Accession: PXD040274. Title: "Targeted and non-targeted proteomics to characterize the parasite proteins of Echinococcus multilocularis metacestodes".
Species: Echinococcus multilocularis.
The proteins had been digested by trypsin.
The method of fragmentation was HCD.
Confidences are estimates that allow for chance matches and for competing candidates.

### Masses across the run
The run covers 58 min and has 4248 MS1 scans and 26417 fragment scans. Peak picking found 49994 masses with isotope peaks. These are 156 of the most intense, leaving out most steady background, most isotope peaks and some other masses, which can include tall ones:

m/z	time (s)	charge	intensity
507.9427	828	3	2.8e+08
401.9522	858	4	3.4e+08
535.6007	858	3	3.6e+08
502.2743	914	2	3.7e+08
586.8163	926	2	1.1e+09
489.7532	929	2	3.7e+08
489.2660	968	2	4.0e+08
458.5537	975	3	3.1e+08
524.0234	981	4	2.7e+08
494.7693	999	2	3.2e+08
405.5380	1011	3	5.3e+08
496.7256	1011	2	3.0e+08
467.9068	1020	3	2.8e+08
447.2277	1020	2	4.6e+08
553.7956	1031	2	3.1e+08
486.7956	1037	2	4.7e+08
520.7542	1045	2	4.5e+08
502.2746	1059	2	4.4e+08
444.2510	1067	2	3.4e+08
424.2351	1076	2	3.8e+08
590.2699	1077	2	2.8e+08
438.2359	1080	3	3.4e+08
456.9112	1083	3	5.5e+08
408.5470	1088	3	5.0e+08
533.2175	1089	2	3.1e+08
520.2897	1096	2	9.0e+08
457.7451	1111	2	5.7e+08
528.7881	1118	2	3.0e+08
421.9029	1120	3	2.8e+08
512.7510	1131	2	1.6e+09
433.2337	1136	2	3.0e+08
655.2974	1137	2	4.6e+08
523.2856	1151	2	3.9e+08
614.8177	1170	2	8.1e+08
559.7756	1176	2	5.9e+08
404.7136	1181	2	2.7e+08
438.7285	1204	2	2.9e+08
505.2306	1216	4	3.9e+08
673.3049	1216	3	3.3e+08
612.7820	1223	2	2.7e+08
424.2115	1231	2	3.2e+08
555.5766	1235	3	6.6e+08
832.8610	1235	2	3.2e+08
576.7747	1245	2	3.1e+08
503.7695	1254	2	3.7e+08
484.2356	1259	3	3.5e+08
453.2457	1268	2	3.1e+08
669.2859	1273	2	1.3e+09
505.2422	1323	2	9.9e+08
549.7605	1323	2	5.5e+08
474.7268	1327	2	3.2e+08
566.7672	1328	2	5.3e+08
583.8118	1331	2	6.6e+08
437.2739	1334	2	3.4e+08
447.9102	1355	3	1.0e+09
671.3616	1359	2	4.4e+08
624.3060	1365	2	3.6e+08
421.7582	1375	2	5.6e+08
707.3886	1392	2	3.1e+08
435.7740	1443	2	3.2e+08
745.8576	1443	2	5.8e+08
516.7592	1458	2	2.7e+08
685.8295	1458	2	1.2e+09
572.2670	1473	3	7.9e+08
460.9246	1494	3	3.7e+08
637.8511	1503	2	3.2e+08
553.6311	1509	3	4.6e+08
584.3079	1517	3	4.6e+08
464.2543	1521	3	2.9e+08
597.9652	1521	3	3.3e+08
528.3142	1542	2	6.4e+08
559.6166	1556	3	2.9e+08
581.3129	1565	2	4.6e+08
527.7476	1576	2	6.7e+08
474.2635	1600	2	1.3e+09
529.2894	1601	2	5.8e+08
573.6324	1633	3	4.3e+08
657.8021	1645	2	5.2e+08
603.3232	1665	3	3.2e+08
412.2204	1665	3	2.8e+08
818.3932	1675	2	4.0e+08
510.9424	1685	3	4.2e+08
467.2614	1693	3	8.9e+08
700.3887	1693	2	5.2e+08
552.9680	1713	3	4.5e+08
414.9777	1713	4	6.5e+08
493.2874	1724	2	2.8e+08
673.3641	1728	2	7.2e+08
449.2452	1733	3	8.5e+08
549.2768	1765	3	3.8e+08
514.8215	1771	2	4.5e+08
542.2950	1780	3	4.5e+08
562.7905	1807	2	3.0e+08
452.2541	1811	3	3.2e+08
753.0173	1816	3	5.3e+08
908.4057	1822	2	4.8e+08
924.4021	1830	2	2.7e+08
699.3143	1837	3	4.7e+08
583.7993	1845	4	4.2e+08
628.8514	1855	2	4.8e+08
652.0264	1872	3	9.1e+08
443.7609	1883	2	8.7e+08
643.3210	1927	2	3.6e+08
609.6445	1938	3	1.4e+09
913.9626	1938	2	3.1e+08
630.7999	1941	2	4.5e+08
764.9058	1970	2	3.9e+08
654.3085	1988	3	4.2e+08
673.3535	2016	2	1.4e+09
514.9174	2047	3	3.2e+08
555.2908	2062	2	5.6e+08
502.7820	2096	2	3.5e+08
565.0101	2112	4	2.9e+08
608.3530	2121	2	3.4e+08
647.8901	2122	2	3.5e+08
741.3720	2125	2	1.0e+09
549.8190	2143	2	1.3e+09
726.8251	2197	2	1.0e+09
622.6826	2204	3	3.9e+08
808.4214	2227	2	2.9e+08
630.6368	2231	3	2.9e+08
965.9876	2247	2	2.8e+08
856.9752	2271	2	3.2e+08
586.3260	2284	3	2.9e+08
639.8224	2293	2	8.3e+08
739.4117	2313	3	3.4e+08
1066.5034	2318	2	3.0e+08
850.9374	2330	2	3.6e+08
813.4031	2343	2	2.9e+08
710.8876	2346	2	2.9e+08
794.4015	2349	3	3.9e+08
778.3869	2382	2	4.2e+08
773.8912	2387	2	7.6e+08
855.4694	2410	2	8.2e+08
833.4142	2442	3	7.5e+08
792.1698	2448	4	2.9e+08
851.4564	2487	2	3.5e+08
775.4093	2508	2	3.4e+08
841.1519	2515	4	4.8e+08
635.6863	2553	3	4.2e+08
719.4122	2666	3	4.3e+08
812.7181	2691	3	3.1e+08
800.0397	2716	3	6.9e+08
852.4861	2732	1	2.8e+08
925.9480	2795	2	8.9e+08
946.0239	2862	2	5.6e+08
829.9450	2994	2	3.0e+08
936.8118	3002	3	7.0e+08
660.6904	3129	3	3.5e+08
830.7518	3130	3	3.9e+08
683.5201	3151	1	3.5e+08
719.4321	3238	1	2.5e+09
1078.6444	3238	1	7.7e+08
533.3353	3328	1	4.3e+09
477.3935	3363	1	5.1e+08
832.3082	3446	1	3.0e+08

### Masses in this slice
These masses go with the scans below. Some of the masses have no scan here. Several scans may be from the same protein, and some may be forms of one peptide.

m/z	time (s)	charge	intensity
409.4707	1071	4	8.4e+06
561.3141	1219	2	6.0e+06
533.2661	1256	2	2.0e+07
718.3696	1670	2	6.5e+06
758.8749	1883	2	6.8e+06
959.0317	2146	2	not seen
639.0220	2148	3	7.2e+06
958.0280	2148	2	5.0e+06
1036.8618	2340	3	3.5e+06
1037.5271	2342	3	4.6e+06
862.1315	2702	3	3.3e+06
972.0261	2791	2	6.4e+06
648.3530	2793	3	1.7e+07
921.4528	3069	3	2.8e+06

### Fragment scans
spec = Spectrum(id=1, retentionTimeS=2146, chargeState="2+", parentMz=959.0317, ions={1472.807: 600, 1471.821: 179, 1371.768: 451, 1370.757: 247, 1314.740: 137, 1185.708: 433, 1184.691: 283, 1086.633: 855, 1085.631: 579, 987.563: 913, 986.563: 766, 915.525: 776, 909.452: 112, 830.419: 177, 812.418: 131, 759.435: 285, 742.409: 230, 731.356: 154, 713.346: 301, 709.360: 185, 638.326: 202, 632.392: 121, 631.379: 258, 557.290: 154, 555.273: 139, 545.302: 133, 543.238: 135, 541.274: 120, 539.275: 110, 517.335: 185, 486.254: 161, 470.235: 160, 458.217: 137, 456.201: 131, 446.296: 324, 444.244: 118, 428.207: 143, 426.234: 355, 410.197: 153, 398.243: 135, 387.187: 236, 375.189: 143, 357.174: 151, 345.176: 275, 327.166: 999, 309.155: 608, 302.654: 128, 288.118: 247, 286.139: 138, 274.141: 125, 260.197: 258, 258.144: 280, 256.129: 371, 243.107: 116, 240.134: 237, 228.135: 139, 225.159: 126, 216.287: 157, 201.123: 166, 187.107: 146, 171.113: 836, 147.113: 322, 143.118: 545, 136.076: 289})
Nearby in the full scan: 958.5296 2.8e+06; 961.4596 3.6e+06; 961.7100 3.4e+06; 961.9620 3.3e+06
Candidate sequences:
  AVSSVTGEVVAGVQNASVIK with an M+2 precursor (confidence 99%)
Peak identities: 147.113 is y_1 | 260.197 is y_2 | 446.296 is y_4 | 517.335 is y_5 | 631.379 is y_6 | 759.435 is y_7 | 915.525 is y_9 | 986.563 is y_10 | 1085.631 is y_11 | 1184.691 is y_12 | 1370.757 is y_14 | 1471.821 is y_15 | 171.113 is b_2 | 258.144 is b_3 | 345.176 is b_4 | 444.244 is b_5 | 731.356 is b_8 | 830.419 is b_9 | 742.409 is y_7-NH3 | 240.134 is b_3-H2O | 327.166 is b_4-H2O | 426.234 is b_5-H2O | 713.346 is b_8-H2O | 812.418 is b_9-H2O | 143.118 is a_2 | 187.107 is internal-VS | 201.123 is internal-VT | 228.135 is internal-VQ | 243.107 is internal-QN | 256.129 is internal-VSS-H2O | 274.141 is internal-VSS | 286.139 is internal-GEV | 288.118 is internal-TGE | 375.189 is internal-SSVT | 387.187 is internal-VTGE | 987.563 is y_10 13C | 1086.633 is y_11 13C | 1371.768 is y_14 13C

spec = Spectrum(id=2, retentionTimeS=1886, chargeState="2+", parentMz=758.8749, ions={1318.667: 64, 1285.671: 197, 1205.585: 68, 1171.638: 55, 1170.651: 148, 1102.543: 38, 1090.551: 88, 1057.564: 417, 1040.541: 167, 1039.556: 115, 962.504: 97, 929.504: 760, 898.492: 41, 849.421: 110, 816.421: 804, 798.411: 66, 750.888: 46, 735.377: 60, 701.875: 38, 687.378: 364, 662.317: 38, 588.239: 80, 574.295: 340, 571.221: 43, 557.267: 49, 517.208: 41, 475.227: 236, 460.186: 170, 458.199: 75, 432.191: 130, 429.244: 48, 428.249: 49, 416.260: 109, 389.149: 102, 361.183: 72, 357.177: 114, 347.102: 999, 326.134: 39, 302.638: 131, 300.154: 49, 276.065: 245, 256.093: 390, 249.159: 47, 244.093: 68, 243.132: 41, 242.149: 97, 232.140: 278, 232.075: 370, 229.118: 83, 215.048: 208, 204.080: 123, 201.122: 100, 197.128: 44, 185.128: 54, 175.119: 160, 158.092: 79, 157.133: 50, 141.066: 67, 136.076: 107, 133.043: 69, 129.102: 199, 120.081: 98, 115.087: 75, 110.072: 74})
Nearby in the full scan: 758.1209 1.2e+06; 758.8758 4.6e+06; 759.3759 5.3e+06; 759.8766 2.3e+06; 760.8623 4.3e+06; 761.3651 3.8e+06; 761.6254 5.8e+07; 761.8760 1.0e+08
Candidate sequences:
  AC[Carbamidomethyl]DLQIEIVNEGR (confidence 99%)
Peak identities: 175.119 is y_1 | 232.140 is y_2 | 361.183 is y_3 | 475.227 is y_4 | 574.295 is y_5 | 687.378 is y_6 | 816.421 is y_7 | 929.504 is y_8 | 1057.564 is y_9 | 1170.651 is y_10 | 1285.671 is y_11 | 232.075 is b_2 | 347.102 is b_3 | 460.186 is b_4 | 588.239 is b_5 | 158.092 is y_1-NH3 | 458.199 is y_4-NH3 | 557.267 is y_5-NH3 | 798.411 is y_7-H2O | 1039.556 is y_9-H2O | 1040.541 is y_9-NH3 | 571.221 is b_5-NH3 | 204.080 is a_2 | 432.191 is a_4 | 201.122 is internal-DL-CO | 229.118 is internal-DL | 242.149 is internal-LQ | 243.132 is internal-IE | 244.093 is internal-NE | 276.065 is internal-C[Carbamidomethyl]D | 357.177 is internal-DLQ | 389.149 is internal-C[Carbamidomethyl]DL | 517.208 is internal-C[Carbamidomethyl]DLQ | 133.043 is C(cam) immonium

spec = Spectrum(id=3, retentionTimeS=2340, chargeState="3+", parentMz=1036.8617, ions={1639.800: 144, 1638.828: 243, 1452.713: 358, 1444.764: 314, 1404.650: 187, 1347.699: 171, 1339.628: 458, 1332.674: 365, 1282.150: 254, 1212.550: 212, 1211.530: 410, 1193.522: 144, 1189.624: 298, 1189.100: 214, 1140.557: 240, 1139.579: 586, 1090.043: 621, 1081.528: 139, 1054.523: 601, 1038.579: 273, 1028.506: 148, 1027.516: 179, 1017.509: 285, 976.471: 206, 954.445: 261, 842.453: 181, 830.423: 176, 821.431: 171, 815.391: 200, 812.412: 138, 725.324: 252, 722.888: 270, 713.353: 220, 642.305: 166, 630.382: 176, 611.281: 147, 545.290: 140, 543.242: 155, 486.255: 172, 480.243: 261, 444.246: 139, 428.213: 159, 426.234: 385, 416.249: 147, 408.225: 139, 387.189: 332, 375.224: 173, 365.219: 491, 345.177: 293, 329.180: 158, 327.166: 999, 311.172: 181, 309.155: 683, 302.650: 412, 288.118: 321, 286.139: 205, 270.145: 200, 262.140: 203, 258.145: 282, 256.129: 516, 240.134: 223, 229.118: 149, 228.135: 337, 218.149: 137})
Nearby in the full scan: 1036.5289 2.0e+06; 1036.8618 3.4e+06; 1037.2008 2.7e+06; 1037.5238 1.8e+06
Candidate sequences:
  AVSSVTGEVVAGVQNASVIKEQTQNMDFAK with an M+1 precursor (confidence 99%)
Peak identities: 218.149 is y_2 | 365.219 is y_3 | 480.243 is y_4 | 611.281 is y_5 | 725.324 is y_6 | 954.445 is y_8 | 1211.530 is y_10 | 1339.628 is y_11 | 1452.713 is y_12 | 1638.828 is y_14 | 976.471 is y_17++ | 1054.523 is y_19++ | 1090.043 is y_20++ | 1139.579 is y_21++ | 1189.100 is y_22++ | 1282.150 is y_24++ | 1332.674 is y_25++ | 258.145 is b_3 | 345.177 is b_4 | 444.246 is b_5 | 545.290 is b_6 | 830.423 is b_9 | 1193.522 is y_10-H2O | 1017.509 is y_18-NH3++ | 1081.528 is y_20-NH3++ | 240.134 is b_3-H2O | 327.166 is b_4-H2O | 426.234 is b_5-H2O | 713.353 is b_8-H2O | 812.412 is b_9-H2O | 416.249 is a_5 | 228.135 is internal-VQ | 229.118 is internal-EV | 286.139 is internal-GEV | 288.118 is internal-TGE | 387.189 is internal-VTGE

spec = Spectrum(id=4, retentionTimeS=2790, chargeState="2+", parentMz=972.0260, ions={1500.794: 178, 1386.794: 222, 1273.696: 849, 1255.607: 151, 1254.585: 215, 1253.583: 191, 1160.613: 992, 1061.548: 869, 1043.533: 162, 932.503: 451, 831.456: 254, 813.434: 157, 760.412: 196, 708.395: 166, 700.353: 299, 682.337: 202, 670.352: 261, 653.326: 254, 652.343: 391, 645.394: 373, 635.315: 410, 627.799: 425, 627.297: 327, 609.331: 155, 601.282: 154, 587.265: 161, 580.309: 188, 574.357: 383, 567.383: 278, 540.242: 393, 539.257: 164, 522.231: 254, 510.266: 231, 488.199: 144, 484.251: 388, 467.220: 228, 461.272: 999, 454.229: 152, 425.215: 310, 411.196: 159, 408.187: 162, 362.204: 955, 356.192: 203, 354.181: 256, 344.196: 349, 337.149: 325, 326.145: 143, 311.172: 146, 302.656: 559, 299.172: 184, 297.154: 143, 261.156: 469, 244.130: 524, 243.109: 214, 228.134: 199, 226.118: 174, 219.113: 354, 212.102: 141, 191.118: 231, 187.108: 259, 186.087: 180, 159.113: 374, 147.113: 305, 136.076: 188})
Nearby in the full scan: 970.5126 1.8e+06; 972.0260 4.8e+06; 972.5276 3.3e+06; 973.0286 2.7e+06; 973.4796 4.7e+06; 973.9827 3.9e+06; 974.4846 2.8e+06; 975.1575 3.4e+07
Candidate sequences:
  SVGAGANLLVETADAIVTNK (confidence 99%)
Peak identities: 147.113 is y_1 | 261.156 is y_2 | 362.204 is y_3 | 461.272 is y_4 | 574.357 is y_5 | 645.394 is y_6 | 831.456 is y_8 | 932.503 is y_9 | 1061.548 is y_10 | 1160.613 is y_11 | 1273.696 is y_12 | 1386.794 is y_13 | 187.108 is b_2 | 244.130 is b_3 | 670.352 is b_8 | 344.196 is y_3-H2O | 1043.533 is y_10-H2O | 226.118 is b_3-H2O | 297.154 is b_4-H2O | 354.181 is b_5-H2O | 425.215 is b_6-H2O | 539.257 is b_7-H2O | 540.242 is b_7-NH3 | 652.343 is b_8-H2O | 653.326 is b_8-NH3 | 159.113 is a_2 | 186.087 is internal-AN | 228.134 is internal-NL | 243.109 is internal-GAN | 299.172 is internal-ANL | 356.192 is internal-GANL

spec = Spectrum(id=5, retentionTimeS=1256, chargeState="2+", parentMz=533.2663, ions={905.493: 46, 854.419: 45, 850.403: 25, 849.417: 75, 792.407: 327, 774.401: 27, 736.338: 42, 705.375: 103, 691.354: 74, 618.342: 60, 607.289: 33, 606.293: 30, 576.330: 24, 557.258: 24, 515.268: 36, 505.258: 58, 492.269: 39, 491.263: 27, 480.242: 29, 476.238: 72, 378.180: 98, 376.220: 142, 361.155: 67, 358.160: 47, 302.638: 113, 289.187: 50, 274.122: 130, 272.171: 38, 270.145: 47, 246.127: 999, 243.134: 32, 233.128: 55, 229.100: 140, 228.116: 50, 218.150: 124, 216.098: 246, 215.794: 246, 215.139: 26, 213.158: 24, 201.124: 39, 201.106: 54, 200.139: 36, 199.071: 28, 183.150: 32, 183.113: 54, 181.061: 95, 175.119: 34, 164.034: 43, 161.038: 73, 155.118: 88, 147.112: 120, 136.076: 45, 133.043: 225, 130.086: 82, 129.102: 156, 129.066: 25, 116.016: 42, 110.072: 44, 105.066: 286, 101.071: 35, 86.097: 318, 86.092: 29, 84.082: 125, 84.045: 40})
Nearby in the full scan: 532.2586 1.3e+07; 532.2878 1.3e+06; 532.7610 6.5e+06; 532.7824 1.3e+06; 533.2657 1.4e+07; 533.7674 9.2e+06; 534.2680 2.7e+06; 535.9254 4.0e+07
Candidate sequences:
  C[Carbamidomethyl]LSSLESAAK (confidence 99%)
Peak identities: 147.112 is y_1 | 218.150 is y_2 | 289.187 is y_3 | 376.220 is y_4 | 505.258 is y_5 | 618.342 is y_6 | 705.375 is y_7 | 792.407 is y_8 | 905.493 is y_9 | 274.122 is b_2 | 361.155 is b_3 | 129.102 is y_1-H2O | 130.086 is y_1-NH3 | 200.139 is y_2-H2O | 201.124 is y_2-NH3 | 774.401 is y_8-H2O | 133.043 is a_1 | 246.127 is a_2 | 215.139 is internal-LE-CO | 243.134 is internal-LE | 84.045 is E-H2O immonium | 84.082 is K-NH3 immonium | 86.097 is L/I immonium

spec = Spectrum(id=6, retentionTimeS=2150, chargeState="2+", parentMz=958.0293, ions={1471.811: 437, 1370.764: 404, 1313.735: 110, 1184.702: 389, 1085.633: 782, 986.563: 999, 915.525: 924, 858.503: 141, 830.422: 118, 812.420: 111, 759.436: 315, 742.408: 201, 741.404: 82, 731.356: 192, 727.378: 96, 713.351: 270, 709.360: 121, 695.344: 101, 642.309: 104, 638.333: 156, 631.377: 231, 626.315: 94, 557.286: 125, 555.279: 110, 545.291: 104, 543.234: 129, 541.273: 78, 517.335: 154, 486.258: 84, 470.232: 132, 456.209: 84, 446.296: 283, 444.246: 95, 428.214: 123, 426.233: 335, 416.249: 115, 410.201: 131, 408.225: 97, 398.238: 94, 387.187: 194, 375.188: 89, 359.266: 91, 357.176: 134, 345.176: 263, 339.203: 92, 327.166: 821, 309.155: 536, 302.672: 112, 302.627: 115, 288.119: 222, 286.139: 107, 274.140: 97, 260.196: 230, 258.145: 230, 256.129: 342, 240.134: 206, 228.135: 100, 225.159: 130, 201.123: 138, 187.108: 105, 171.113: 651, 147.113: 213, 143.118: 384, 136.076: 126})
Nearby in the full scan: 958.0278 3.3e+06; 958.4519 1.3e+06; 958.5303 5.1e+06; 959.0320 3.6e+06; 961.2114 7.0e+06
Candidate sequences:
  AVSSVTGEVVAGVQNASVIK (confidence 99%)
Peak identities: 147.113 is y_1 | 260.196 is y_2 | 359.266 is y_3 | 446.296 is y_4 | 517.335 is y_5 | 631.377 is y_6 | 759.436 is y_7 | 858.503 is y_8 | 915.525 is y_9 | 986.563 is y_10 | 1085.633 is y_11 | 1184.702 is y_12 | 1313.735 is y_13 | 1370.764 is y_14 | 1471.811 is y_15 | 171.113 is b_2 | 258.145 is b_3 | 345.176 is b_4 | 444.246 is b_5 | 545.291 is b_6 | 731.356 is b_8 | 830.422 is b_9 | 742.408 is y_7-NH3 | 240.134 is b_3-H2O | 327.166 is b_4-H2O | 426.233 is b_5-H2O | 713.351 is b_8-H2O | 812.420 is b_9-H2O | 143.118 is a_2 | 416.249 is a_5 | 187.108 is internal-VS | 201.123 is internal-VT | 228.135 is internal-VQ | 256.129 is internal-VSS-H2O | 274.140 is internal-VSS | 286.139 is internal-GEV | 288.119 is internal-TGE | 375.188 is internal-SSVT | 387.187 is internal-VTGE

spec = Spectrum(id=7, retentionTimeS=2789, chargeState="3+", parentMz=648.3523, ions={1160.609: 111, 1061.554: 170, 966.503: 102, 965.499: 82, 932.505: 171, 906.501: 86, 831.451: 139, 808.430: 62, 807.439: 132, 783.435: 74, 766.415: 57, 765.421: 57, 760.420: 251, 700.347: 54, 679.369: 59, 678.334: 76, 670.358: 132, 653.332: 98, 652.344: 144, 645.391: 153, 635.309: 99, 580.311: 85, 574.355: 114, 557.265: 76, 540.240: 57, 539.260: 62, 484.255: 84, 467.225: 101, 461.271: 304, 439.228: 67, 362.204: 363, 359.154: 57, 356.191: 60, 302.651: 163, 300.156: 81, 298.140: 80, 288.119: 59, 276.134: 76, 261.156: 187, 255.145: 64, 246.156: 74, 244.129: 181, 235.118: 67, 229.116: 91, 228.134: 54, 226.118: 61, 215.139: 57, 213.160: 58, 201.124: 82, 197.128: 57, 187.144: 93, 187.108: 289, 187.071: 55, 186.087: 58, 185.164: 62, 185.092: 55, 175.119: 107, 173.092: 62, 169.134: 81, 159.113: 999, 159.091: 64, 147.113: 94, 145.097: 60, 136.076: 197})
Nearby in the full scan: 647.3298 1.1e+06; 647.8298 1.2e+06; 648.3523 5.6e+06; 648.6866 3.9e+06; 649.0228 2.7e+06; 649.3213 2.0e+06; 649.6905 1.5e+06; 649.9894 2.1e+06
The same neutral mass as scan 4, at another charge and at about the same time. Recurring here: that scan's y_3, y_4, y_5, y_6, y_8, y_9, y_10 and y_11.
Candidate sequences:
  SVGAGANLLVETADAIVTNK (confidence 99%)
Peak identities: 147.113 is y_1 | 261.156 is y_2 | 362.204 is y_3 | 461.271 is y_4 | 574.355 is y_5 | 645.391 is y_6 | 760.420 is y_7 | 831.451 is y_8 | 932.505 is y_9 | 1061.554 is y_10 | 1160.609 is y_11 | 187.108 is b_2 | 244.129 is b_3 | 557.265 is b_7 | 670.358 is b_8 | 783.435 is b_9 | 173.092 is y_3-NH3++ | 226.118 is b_3-H2O | 539.260 is b_7-H2O | 540.240 is b_7-NH3 | 652.344 is b_8-H2O | 653.332 is b_8-NH3 | 765.421 is b_9-H2O | 766.415 is b_9-NH3 | 159.113 is a_2 | 185.164 is internal-LV-CO | 186.087 is internal-AN | 187.071 is internal-AD | 201.124 is internal-VT | 213.160 is internal-LV | 228.134 is internal-NL | 229.116 is internal-VE | 288.119 is internal-TAD | 300.156 is internal-DAI | 356.191 is internal-GANL | 359.154 is internal-TADA

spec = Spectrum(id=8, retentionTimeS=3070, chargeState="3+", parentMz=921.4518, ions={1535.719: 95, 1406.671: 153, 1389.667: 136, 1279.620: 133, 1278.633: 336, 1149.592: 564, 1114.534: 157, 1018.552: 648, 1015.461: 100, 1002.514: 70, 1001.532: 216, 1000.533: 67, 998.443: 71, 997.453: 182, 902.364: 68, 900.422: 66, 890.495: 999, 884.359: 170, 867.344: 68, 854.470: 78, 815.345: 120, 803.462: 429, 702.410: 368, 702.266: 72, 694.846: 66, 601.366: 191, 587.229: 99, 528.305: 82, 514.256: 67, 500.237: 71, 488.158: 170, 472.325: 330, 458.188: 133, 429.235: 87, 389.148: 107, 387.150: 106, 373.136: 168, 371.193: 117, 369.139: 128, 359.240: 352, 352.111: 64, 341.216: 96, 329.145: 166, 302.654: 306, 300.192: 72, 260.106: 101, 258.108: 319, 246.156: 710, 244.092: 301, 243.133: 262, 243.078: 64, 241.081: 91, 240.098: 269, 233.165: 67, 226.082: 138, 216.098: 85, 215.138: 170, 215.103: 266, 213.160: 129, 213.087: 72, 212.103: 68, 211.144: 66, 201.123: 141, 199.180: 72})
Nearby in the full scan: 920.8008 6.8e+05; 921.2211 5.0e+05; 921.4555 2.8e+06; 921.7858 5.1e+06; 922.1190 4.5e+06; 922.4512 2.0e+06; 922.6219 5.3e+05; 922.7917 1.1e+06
Candidate sequences:
  DVNEEDLSLVLEQEMQSTTELIAR (confidence 99%)
Peak identities: 246.156 is y_2 | 359.240 is y_3 | 472.325 is y_4 | 601.366 is y_5 | 702.410 is y_6 | 803.462 is y_7 | 890.495 is y_8 | 1018.552 is y_9 | 1149.592 is y_10 | 1278.633 is y_11 | 1535.719 is y_13 | 215.103 is b_2 | 329.145 is b_3 | 458.188 is b_4 | 587.229 is b_5 | 702.266 is b_6 | 815.345 is b_7 | 902.364 is b_8 | 1015.461 is b_9 | 1114.534 is b_10 | 1000.533 is y_9-H2O | 1001.532 is y_9-NH3 | 1389.667 is y_12-NH3 | 694.846 is y_12-H2O++ | 884.359 is b_8-H2O | 997.453 is b_9-H2O | 998.443 is b_9-NH3 | 201.123 is internal-LS | 213.160 is internal-LV | 215.138 is internal-LE-CO | 216.098 is internal-QS | 226.082 is internal-NE-H2O | 240.098 is internal-EQ-H2O | 243.133 is internal-LE | 244.092 is internal-NE | 258.108 is internal-EQ | 260.106 is internal-MQ | 300.192 is internal-SLV | 369.139 is internal-EQE-H2O | 371.193 is internal-LEQ | 373.136 is internal-NEE | 387.150 is internal-EQE | 389.148 is internal-QEM | 429.235 is internal-DLSL | 488.158 is internal-NEED | 500.237 is internal-LEQE

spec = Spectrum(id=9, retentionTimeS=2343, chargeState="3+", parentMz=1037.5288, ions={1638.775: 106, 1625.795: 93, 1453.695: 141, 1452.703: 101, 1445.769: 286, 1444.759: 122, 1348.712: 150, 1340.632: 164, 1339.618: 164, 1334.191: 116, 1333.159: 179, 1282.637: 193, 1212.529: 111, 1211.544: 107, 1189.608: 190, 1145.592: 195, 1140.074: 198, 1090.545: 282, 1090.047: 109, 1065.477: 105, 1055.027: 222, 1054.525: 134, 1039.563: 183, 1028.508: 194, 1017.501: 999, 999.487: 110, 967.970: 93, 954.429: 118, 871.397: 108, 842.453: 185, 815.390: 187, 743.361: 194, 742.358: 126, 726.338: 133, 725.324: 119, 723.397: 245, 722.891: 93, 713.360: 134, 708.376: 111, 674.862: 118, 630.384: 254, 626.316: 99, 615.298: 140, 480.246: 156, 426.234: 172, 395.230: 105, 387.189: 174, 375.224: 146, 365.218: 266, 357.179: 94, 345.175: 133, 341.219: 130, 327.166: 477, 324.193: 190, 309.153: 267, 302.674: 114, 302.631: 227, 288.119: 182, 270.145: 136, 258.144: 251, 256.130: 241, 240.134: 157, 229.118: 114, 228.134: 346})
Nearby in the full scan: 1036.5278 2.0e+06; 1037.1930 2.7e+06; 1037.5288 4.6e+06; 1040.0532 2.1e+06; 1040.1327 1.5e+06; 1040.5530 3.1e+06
Candidate sequences:
  AVSSVTGEVVAGVQN[Deamidated]ASVIKEQTQNMDFAK with an M+2 precursor (confidence 65%)
  AVSSVTGEVVAGVQ[Deamidated]NASVIKEQTQNMDFAK with an M+2 precursor (confidence 15%)
  AVSSVTGEVVAGVQNASVIKEQ[Deamidated]TQNMDFAK with an M+2 precursor (confidence 10%)
Peak identities (first sequence): 365.218 is y_3 | 480.246 is y_4 | 725.324 is y_6 | 954.429 is y_8 | 1211.544 is y_10 | 1339.618 is y_11 | 1452.703 is y_12 | 1055.027 is y_19++ | 1090.545 is y_20++ | 1140.074 is y_21++ | 1189.608 is y_22++ | 1282.637 is y_24++ | 1333.159 is y_25++ | 258.144 is b_3 | 345.175 is b_4 | 1065.477 is y_9-NH3 | 967.970 is y_17-H2O++ | 1017.501 is y_18-H2O++ | 240.134 is b_3-H2O | 327.166 is b_4-H2O | 426.234 is b_5-H2O | 713.360 is b_8-H2O | 1453.695 is b_16-NH3 | 228.134 is internal-VQ | 229.118 is internal-EV | 288.119 is internal-TGE | 387.189 is internal-VTGE | 1340.632 is y_11 13C

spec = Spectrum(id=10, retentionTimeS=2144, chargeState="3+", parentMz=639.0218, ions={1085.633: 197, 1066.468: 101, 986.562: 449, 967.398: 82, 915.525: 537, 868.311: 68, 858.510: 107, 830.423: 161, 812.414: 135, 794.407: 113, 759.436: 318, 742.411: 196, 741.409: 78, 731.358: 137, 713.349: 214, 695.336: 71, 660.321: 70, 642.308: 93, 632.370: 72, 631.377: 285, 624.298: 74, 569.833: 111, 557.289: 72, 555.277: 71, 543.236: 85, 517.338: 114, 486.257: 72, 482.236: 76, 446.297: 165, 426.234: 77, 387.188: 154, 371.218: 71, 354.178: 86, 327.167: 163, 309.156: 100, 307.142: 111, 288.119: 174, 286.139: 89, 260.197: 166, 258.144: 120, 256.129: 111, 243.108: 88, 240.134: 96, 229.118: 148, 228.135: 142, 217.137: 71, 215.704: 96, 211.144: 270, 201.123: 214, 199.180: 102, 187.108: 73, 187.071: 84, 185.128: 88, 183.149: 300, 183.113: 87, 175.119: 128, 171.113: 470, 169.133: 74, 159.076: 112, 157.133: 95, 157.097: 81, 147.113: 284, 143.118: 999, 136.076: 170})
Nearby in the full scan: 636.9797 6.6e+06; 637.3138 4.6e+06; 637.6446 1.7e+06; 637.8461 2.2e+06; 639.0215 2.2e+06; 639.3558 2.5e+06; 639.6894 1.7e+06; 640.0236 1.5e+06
The same neutral mass as scan 6, in a different charge state and at about the same time. Shared peaks include that scan's y_4, y_5, y_6, y_7, y_8, y_9, y_10 and y_11.
Candidate sequences:
  AVSSVTGEVVAGVQNASVIK (confidence 99%)
Peak identities: 147.113 is y_1 | 260.197 is y_2 | 446.297 is y_4 | 517.338 is y_5 | 631.377 is y_6 | 759.436 is y_7 | 858.510 is y_8 | 915.525 is y_9 | 986.562 is y_10 | 1085.633 is y_11 | 171.113 is b_2 | 258.144 is b_3 | 731.358 is b_8 | 830.423 is b_9 | 742.411 is y_7-NH3 | 371.218 is y_7-H2O++ | 240.134 is b_3-H2O | 327.167 is b_4-H2O | 426.234 is b_5-H2O | 713.349 is b_8-H2O | 812.414 is b_9-H2O | 143.118 is a_2 | 157.097 is internal-GV | 159.076 is internal-TG | 183.113 is internal-VT-H2O | 187.071 is internal-GE | 187.108 is internal-VS | 201.123 is internal-VT | 228.135 is internal-VQ | 229.118 is internal-EV | 243.108 is internal-QN | 286.139 is internal-GEV | 288.119 is internal-TGE | 387.188 is internal-VTGE

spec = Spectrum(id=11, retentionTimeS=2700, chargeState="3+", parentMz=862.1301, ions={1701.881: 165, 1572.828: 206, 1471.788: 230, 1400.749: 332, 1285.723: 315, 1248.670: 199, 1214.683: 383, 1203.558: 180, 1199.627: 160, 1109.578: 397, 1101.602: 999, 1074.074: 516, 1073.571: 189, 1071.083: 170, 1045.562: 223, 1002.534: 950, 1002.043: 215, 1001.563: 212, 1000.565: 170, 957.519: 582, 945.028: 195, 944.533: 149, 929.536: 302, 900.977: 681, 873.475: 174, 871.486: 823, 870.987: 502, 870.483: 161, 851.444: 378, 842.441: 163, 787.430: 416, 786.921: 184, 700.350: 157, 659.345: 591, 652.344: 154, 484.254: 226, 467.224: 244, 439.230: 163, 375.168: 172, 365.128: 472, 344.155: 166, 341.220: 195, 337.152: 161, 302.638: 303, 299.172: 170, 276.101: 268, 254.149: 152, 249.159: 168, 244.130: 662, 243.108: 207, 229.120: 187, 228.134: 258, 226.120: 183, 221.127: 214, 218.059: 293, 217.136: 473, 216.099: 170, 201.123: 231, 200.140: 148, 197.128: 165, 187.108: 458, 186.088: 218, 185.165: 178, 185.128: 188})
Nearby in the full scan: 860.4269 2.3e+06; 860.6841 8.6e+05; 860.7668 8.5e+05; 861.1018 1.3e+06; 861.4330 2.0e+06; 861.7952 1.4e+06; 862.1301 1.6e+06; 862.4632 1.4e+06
Candidate sequences:
  SVGAGANLLVETADAIVTNKGGQLER with an M+1 precursor (confidence 99%)
Peak identities: 659.345 is y_6 | 1002.534 is y_9 | 1101.602 is y_10 | 1214.683 is y_11 | 1285.723 is y_12 | 1400.749 is y_13 | 1471.788 is y_14 | 1572.828 is y_15 | 786.921 is y_15++ | 1701.881 is y_16 | 851.444 is y_16++ | 900.977 is y_17++ | 957.519 is y_18++ | 1071.083 is y_20++ | 1248.670 is y_25++ | 187.108 is b_2 | 244.130 is b_3 | 842.441 is y_16-H2O++ | 226.120 is b_3-H2O | 652.344 is b_8-H2O | 185.128 is internal-AI | 186.088 is internal-AN | 200.140 is internal-NL-CO | 201.123 is internal-VT | 216.099 is internal-TN | 228.134 is internal-NL | 229.120 is internal-VE | 243.108 is internal-GAN | 299.172 is internal-ANL | 341.220 is internal-NLL

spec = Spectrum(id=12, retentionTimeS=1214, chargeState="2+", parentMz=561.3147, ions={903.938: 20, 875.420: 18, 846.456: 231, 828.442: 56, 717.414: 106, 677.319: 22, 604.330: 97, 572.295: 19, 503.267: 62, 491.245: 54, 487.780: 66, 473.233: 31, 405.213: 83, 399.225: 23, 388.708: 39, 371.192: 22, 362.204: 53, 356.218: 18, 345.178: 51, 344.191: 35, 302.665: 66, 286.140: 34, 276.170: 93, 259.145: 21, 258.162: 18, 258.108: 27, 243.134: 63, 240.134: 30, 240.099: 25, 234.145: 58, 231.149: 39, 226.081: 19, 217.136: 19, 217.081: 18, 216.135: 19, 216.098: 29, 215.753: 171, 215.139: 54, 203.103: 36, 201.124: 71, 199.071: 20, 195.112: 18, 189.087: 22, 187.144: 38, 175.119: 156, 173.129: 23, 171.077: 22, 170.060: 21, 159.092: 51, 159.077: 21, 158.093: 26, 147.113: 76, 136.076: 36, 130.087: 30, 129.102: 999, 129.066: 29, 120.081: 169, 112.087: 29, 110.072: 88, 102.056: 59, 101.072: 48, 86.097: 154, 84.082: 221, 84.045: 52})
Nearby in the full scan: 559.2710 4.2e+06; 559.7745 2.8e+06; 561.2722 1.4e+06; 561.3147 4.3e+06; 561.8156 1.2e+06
Candidate sequences:
  FKELLEQSK (confidence 99%)
Peak identities: 147.113 is y_1 | 234.145 is y_2 | 362.204 is y_3 | 491.245 is y_4 | 604.330 is y_5 | 302.665 is y_5++ | 717.414 is y_6 | 846.456 is y_7 | 487.780 is y_8++ | 276.170 is b_2 | 405.213 is b_3 | 129.102 is y_1-H2O | 130.087 is y_1-NH3 | 216.135 is y_2-H2O | 344.191 is y_3-H2O | 345.178 is y_3-NH3 | 473.233 is y_4-H2O | 828.442 is y_7-H2O | 258.162 is b_2-H2O | 259.145 is b_2-NH3 | 356.218 is internal-ELL | 371.192 is internal-LEQ | 84.045 is E-H2O immonium | 84.082 is K-NH3 immonium | 86.097 is L/I immonium | 101.072 is Q immonium | 102.056 is E immonium | 120.081 is F immonium

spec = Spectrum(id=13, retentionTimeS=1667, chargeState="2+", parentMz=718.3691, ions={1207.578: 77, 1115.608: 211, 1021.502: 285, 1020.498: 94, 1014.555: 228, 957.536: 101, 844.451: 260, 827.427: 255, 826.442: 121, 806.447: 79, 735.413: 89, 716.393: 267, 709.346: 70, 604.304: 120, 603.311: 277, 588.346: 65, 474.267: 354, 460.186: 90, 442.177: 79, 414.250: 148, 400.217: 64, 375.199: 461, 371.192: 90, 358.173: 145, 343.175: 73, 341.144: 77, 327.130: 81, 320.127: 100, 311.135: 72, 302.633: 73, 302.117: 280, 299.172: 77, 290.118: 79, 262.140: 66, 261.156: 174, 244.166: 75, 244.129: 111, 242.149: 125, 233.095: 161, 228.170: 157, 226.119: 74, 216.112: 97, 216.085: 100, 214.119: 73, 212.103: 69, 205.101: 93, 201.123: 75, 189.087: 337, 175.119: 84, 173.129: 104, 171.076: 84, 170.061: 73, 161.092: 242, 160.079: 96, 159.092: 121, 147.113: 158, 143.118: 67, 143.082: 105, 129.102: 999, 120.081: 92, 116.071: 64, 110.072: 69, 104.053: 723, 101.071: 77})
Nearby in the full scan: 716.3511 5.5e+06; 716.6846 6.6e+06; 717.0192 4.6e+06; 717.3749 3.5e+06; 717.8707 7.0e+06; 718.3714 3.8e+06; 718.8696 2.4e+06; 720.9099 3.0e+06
Candidate sequences:
  TSMTGIQLEVNNK with an M+1 precursor (confidence 99%)
Peak identities: 147.113 is y_1 | 261.156 is y_2 | 375.199 is y_3 | 474.267 is y_4 | 603.311 is y_5 | 716.393 is y_6 | 844.451 is y_7 | 957.536 is y_8 | 1014.555 is y_9 | 1115.608 is y_10 | 189.087 is b_2 | 320.127 is b_3 | 129.102 is y_1-H2O | 244.129 is y_2-NH3 | 358.173 is y_3-NH3 | 826.442 is y_7-H2O | 827.427 is y_7-NH3 | 171.076 is b_2-H2O | 302.117 is b_3-H2O | 460.186 is b_5-H2O | 161.092 is a_2 | 709.346 is parent-NH3++ | 205.101 is internal-MT-CO | 214.119 is internal-VN | 233.095 is internal-MT | 242.149 is internal-IQ | 290.118 is internal-MTG | 299.172 is internal-GIQ | 371.192 is internal-QLE | 400.217 is internal-TGIQ | 101.071 is Q immonium | 104.053 is M immonium

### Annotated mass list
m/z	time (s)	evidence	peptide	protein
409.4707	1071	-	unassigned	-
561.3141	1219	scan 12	FKELLEQSK	Huntingtin interacting protein 1 (A0A068Y8Z2)
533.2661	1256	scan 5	C[Carbamidomethyl]LSSLESAAK	Huntingtin interacting protein 1 (A0A068Y8Z2)
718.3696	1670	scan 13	TSMTGIQLEVNNK with an M+1 precursor	Huntingtin interacting protein 1 (A0A068Y8Z2)
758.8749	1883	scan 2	AC[Carbamidomethyl]DLQIEIVNEGR	Huntingtin interacting protein 1 (A0A068Y8Z2)
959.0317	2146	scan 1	AVSSVTGEVVAGVQNASVIK with an M+2 precursor	Huntingtin interacting protein 1 (A0A068Y8Z2)
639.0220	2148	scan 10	AVSSVTGEVVAGVQNASVIK	Huntingtin interacting protein 1 (A0A068Y8Z2)
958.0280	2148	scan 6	AVSSVTGEVVAGVQNASVIK	Huntingtin interacting protein 1 (A0A068Y8Z2)
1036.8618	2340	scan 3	AVSSVTGEVVAGVQNASVIKEQTQNMDFAK with an M+1 precursor	Huntingtin interacting protein 1 (A0A068Y8Z2)
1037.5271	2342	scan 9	AVSSVTGEVVAGVQN[Deamidated]ASVIKEQTQNMDFAK with an M+2 precursor (uncertain)	Huntingtin interacting protein 1 (A0A068Y8Z2)
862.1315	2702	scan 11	SVGAGANLLVETADAIVTNKGGQLER with an M+1 precursor	Huntingtin interacting protein 1 (A0A068Y8Z2)
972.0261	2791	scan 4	SVGAGANLLVETADAIVTNK	Huntingtin interacting protein 1 (A0A068Y8Z2)
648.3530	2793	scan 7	SVGAGANLLVETADAIVTNK	Huntingtin interacting protein 1 (A0A068Y8Z2)
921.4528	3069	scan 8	DVNEEDLSLVLEQEMQSTTELIAR	Huntingtin interacting protein 1 (A0A068Y8Z2)

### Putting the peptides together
- Scans 1, 2, 3, 4, 5, 6, 7, 8, 9, 10, 11, 12 and 13: 9 peptides of Huntingtin interacting protein 1 (EmuJ_000728100, A0A068Y8Z2). These scans cover residues 662-685, 690-711, 730-742, 767-792 and 821-860 of its 909 residues.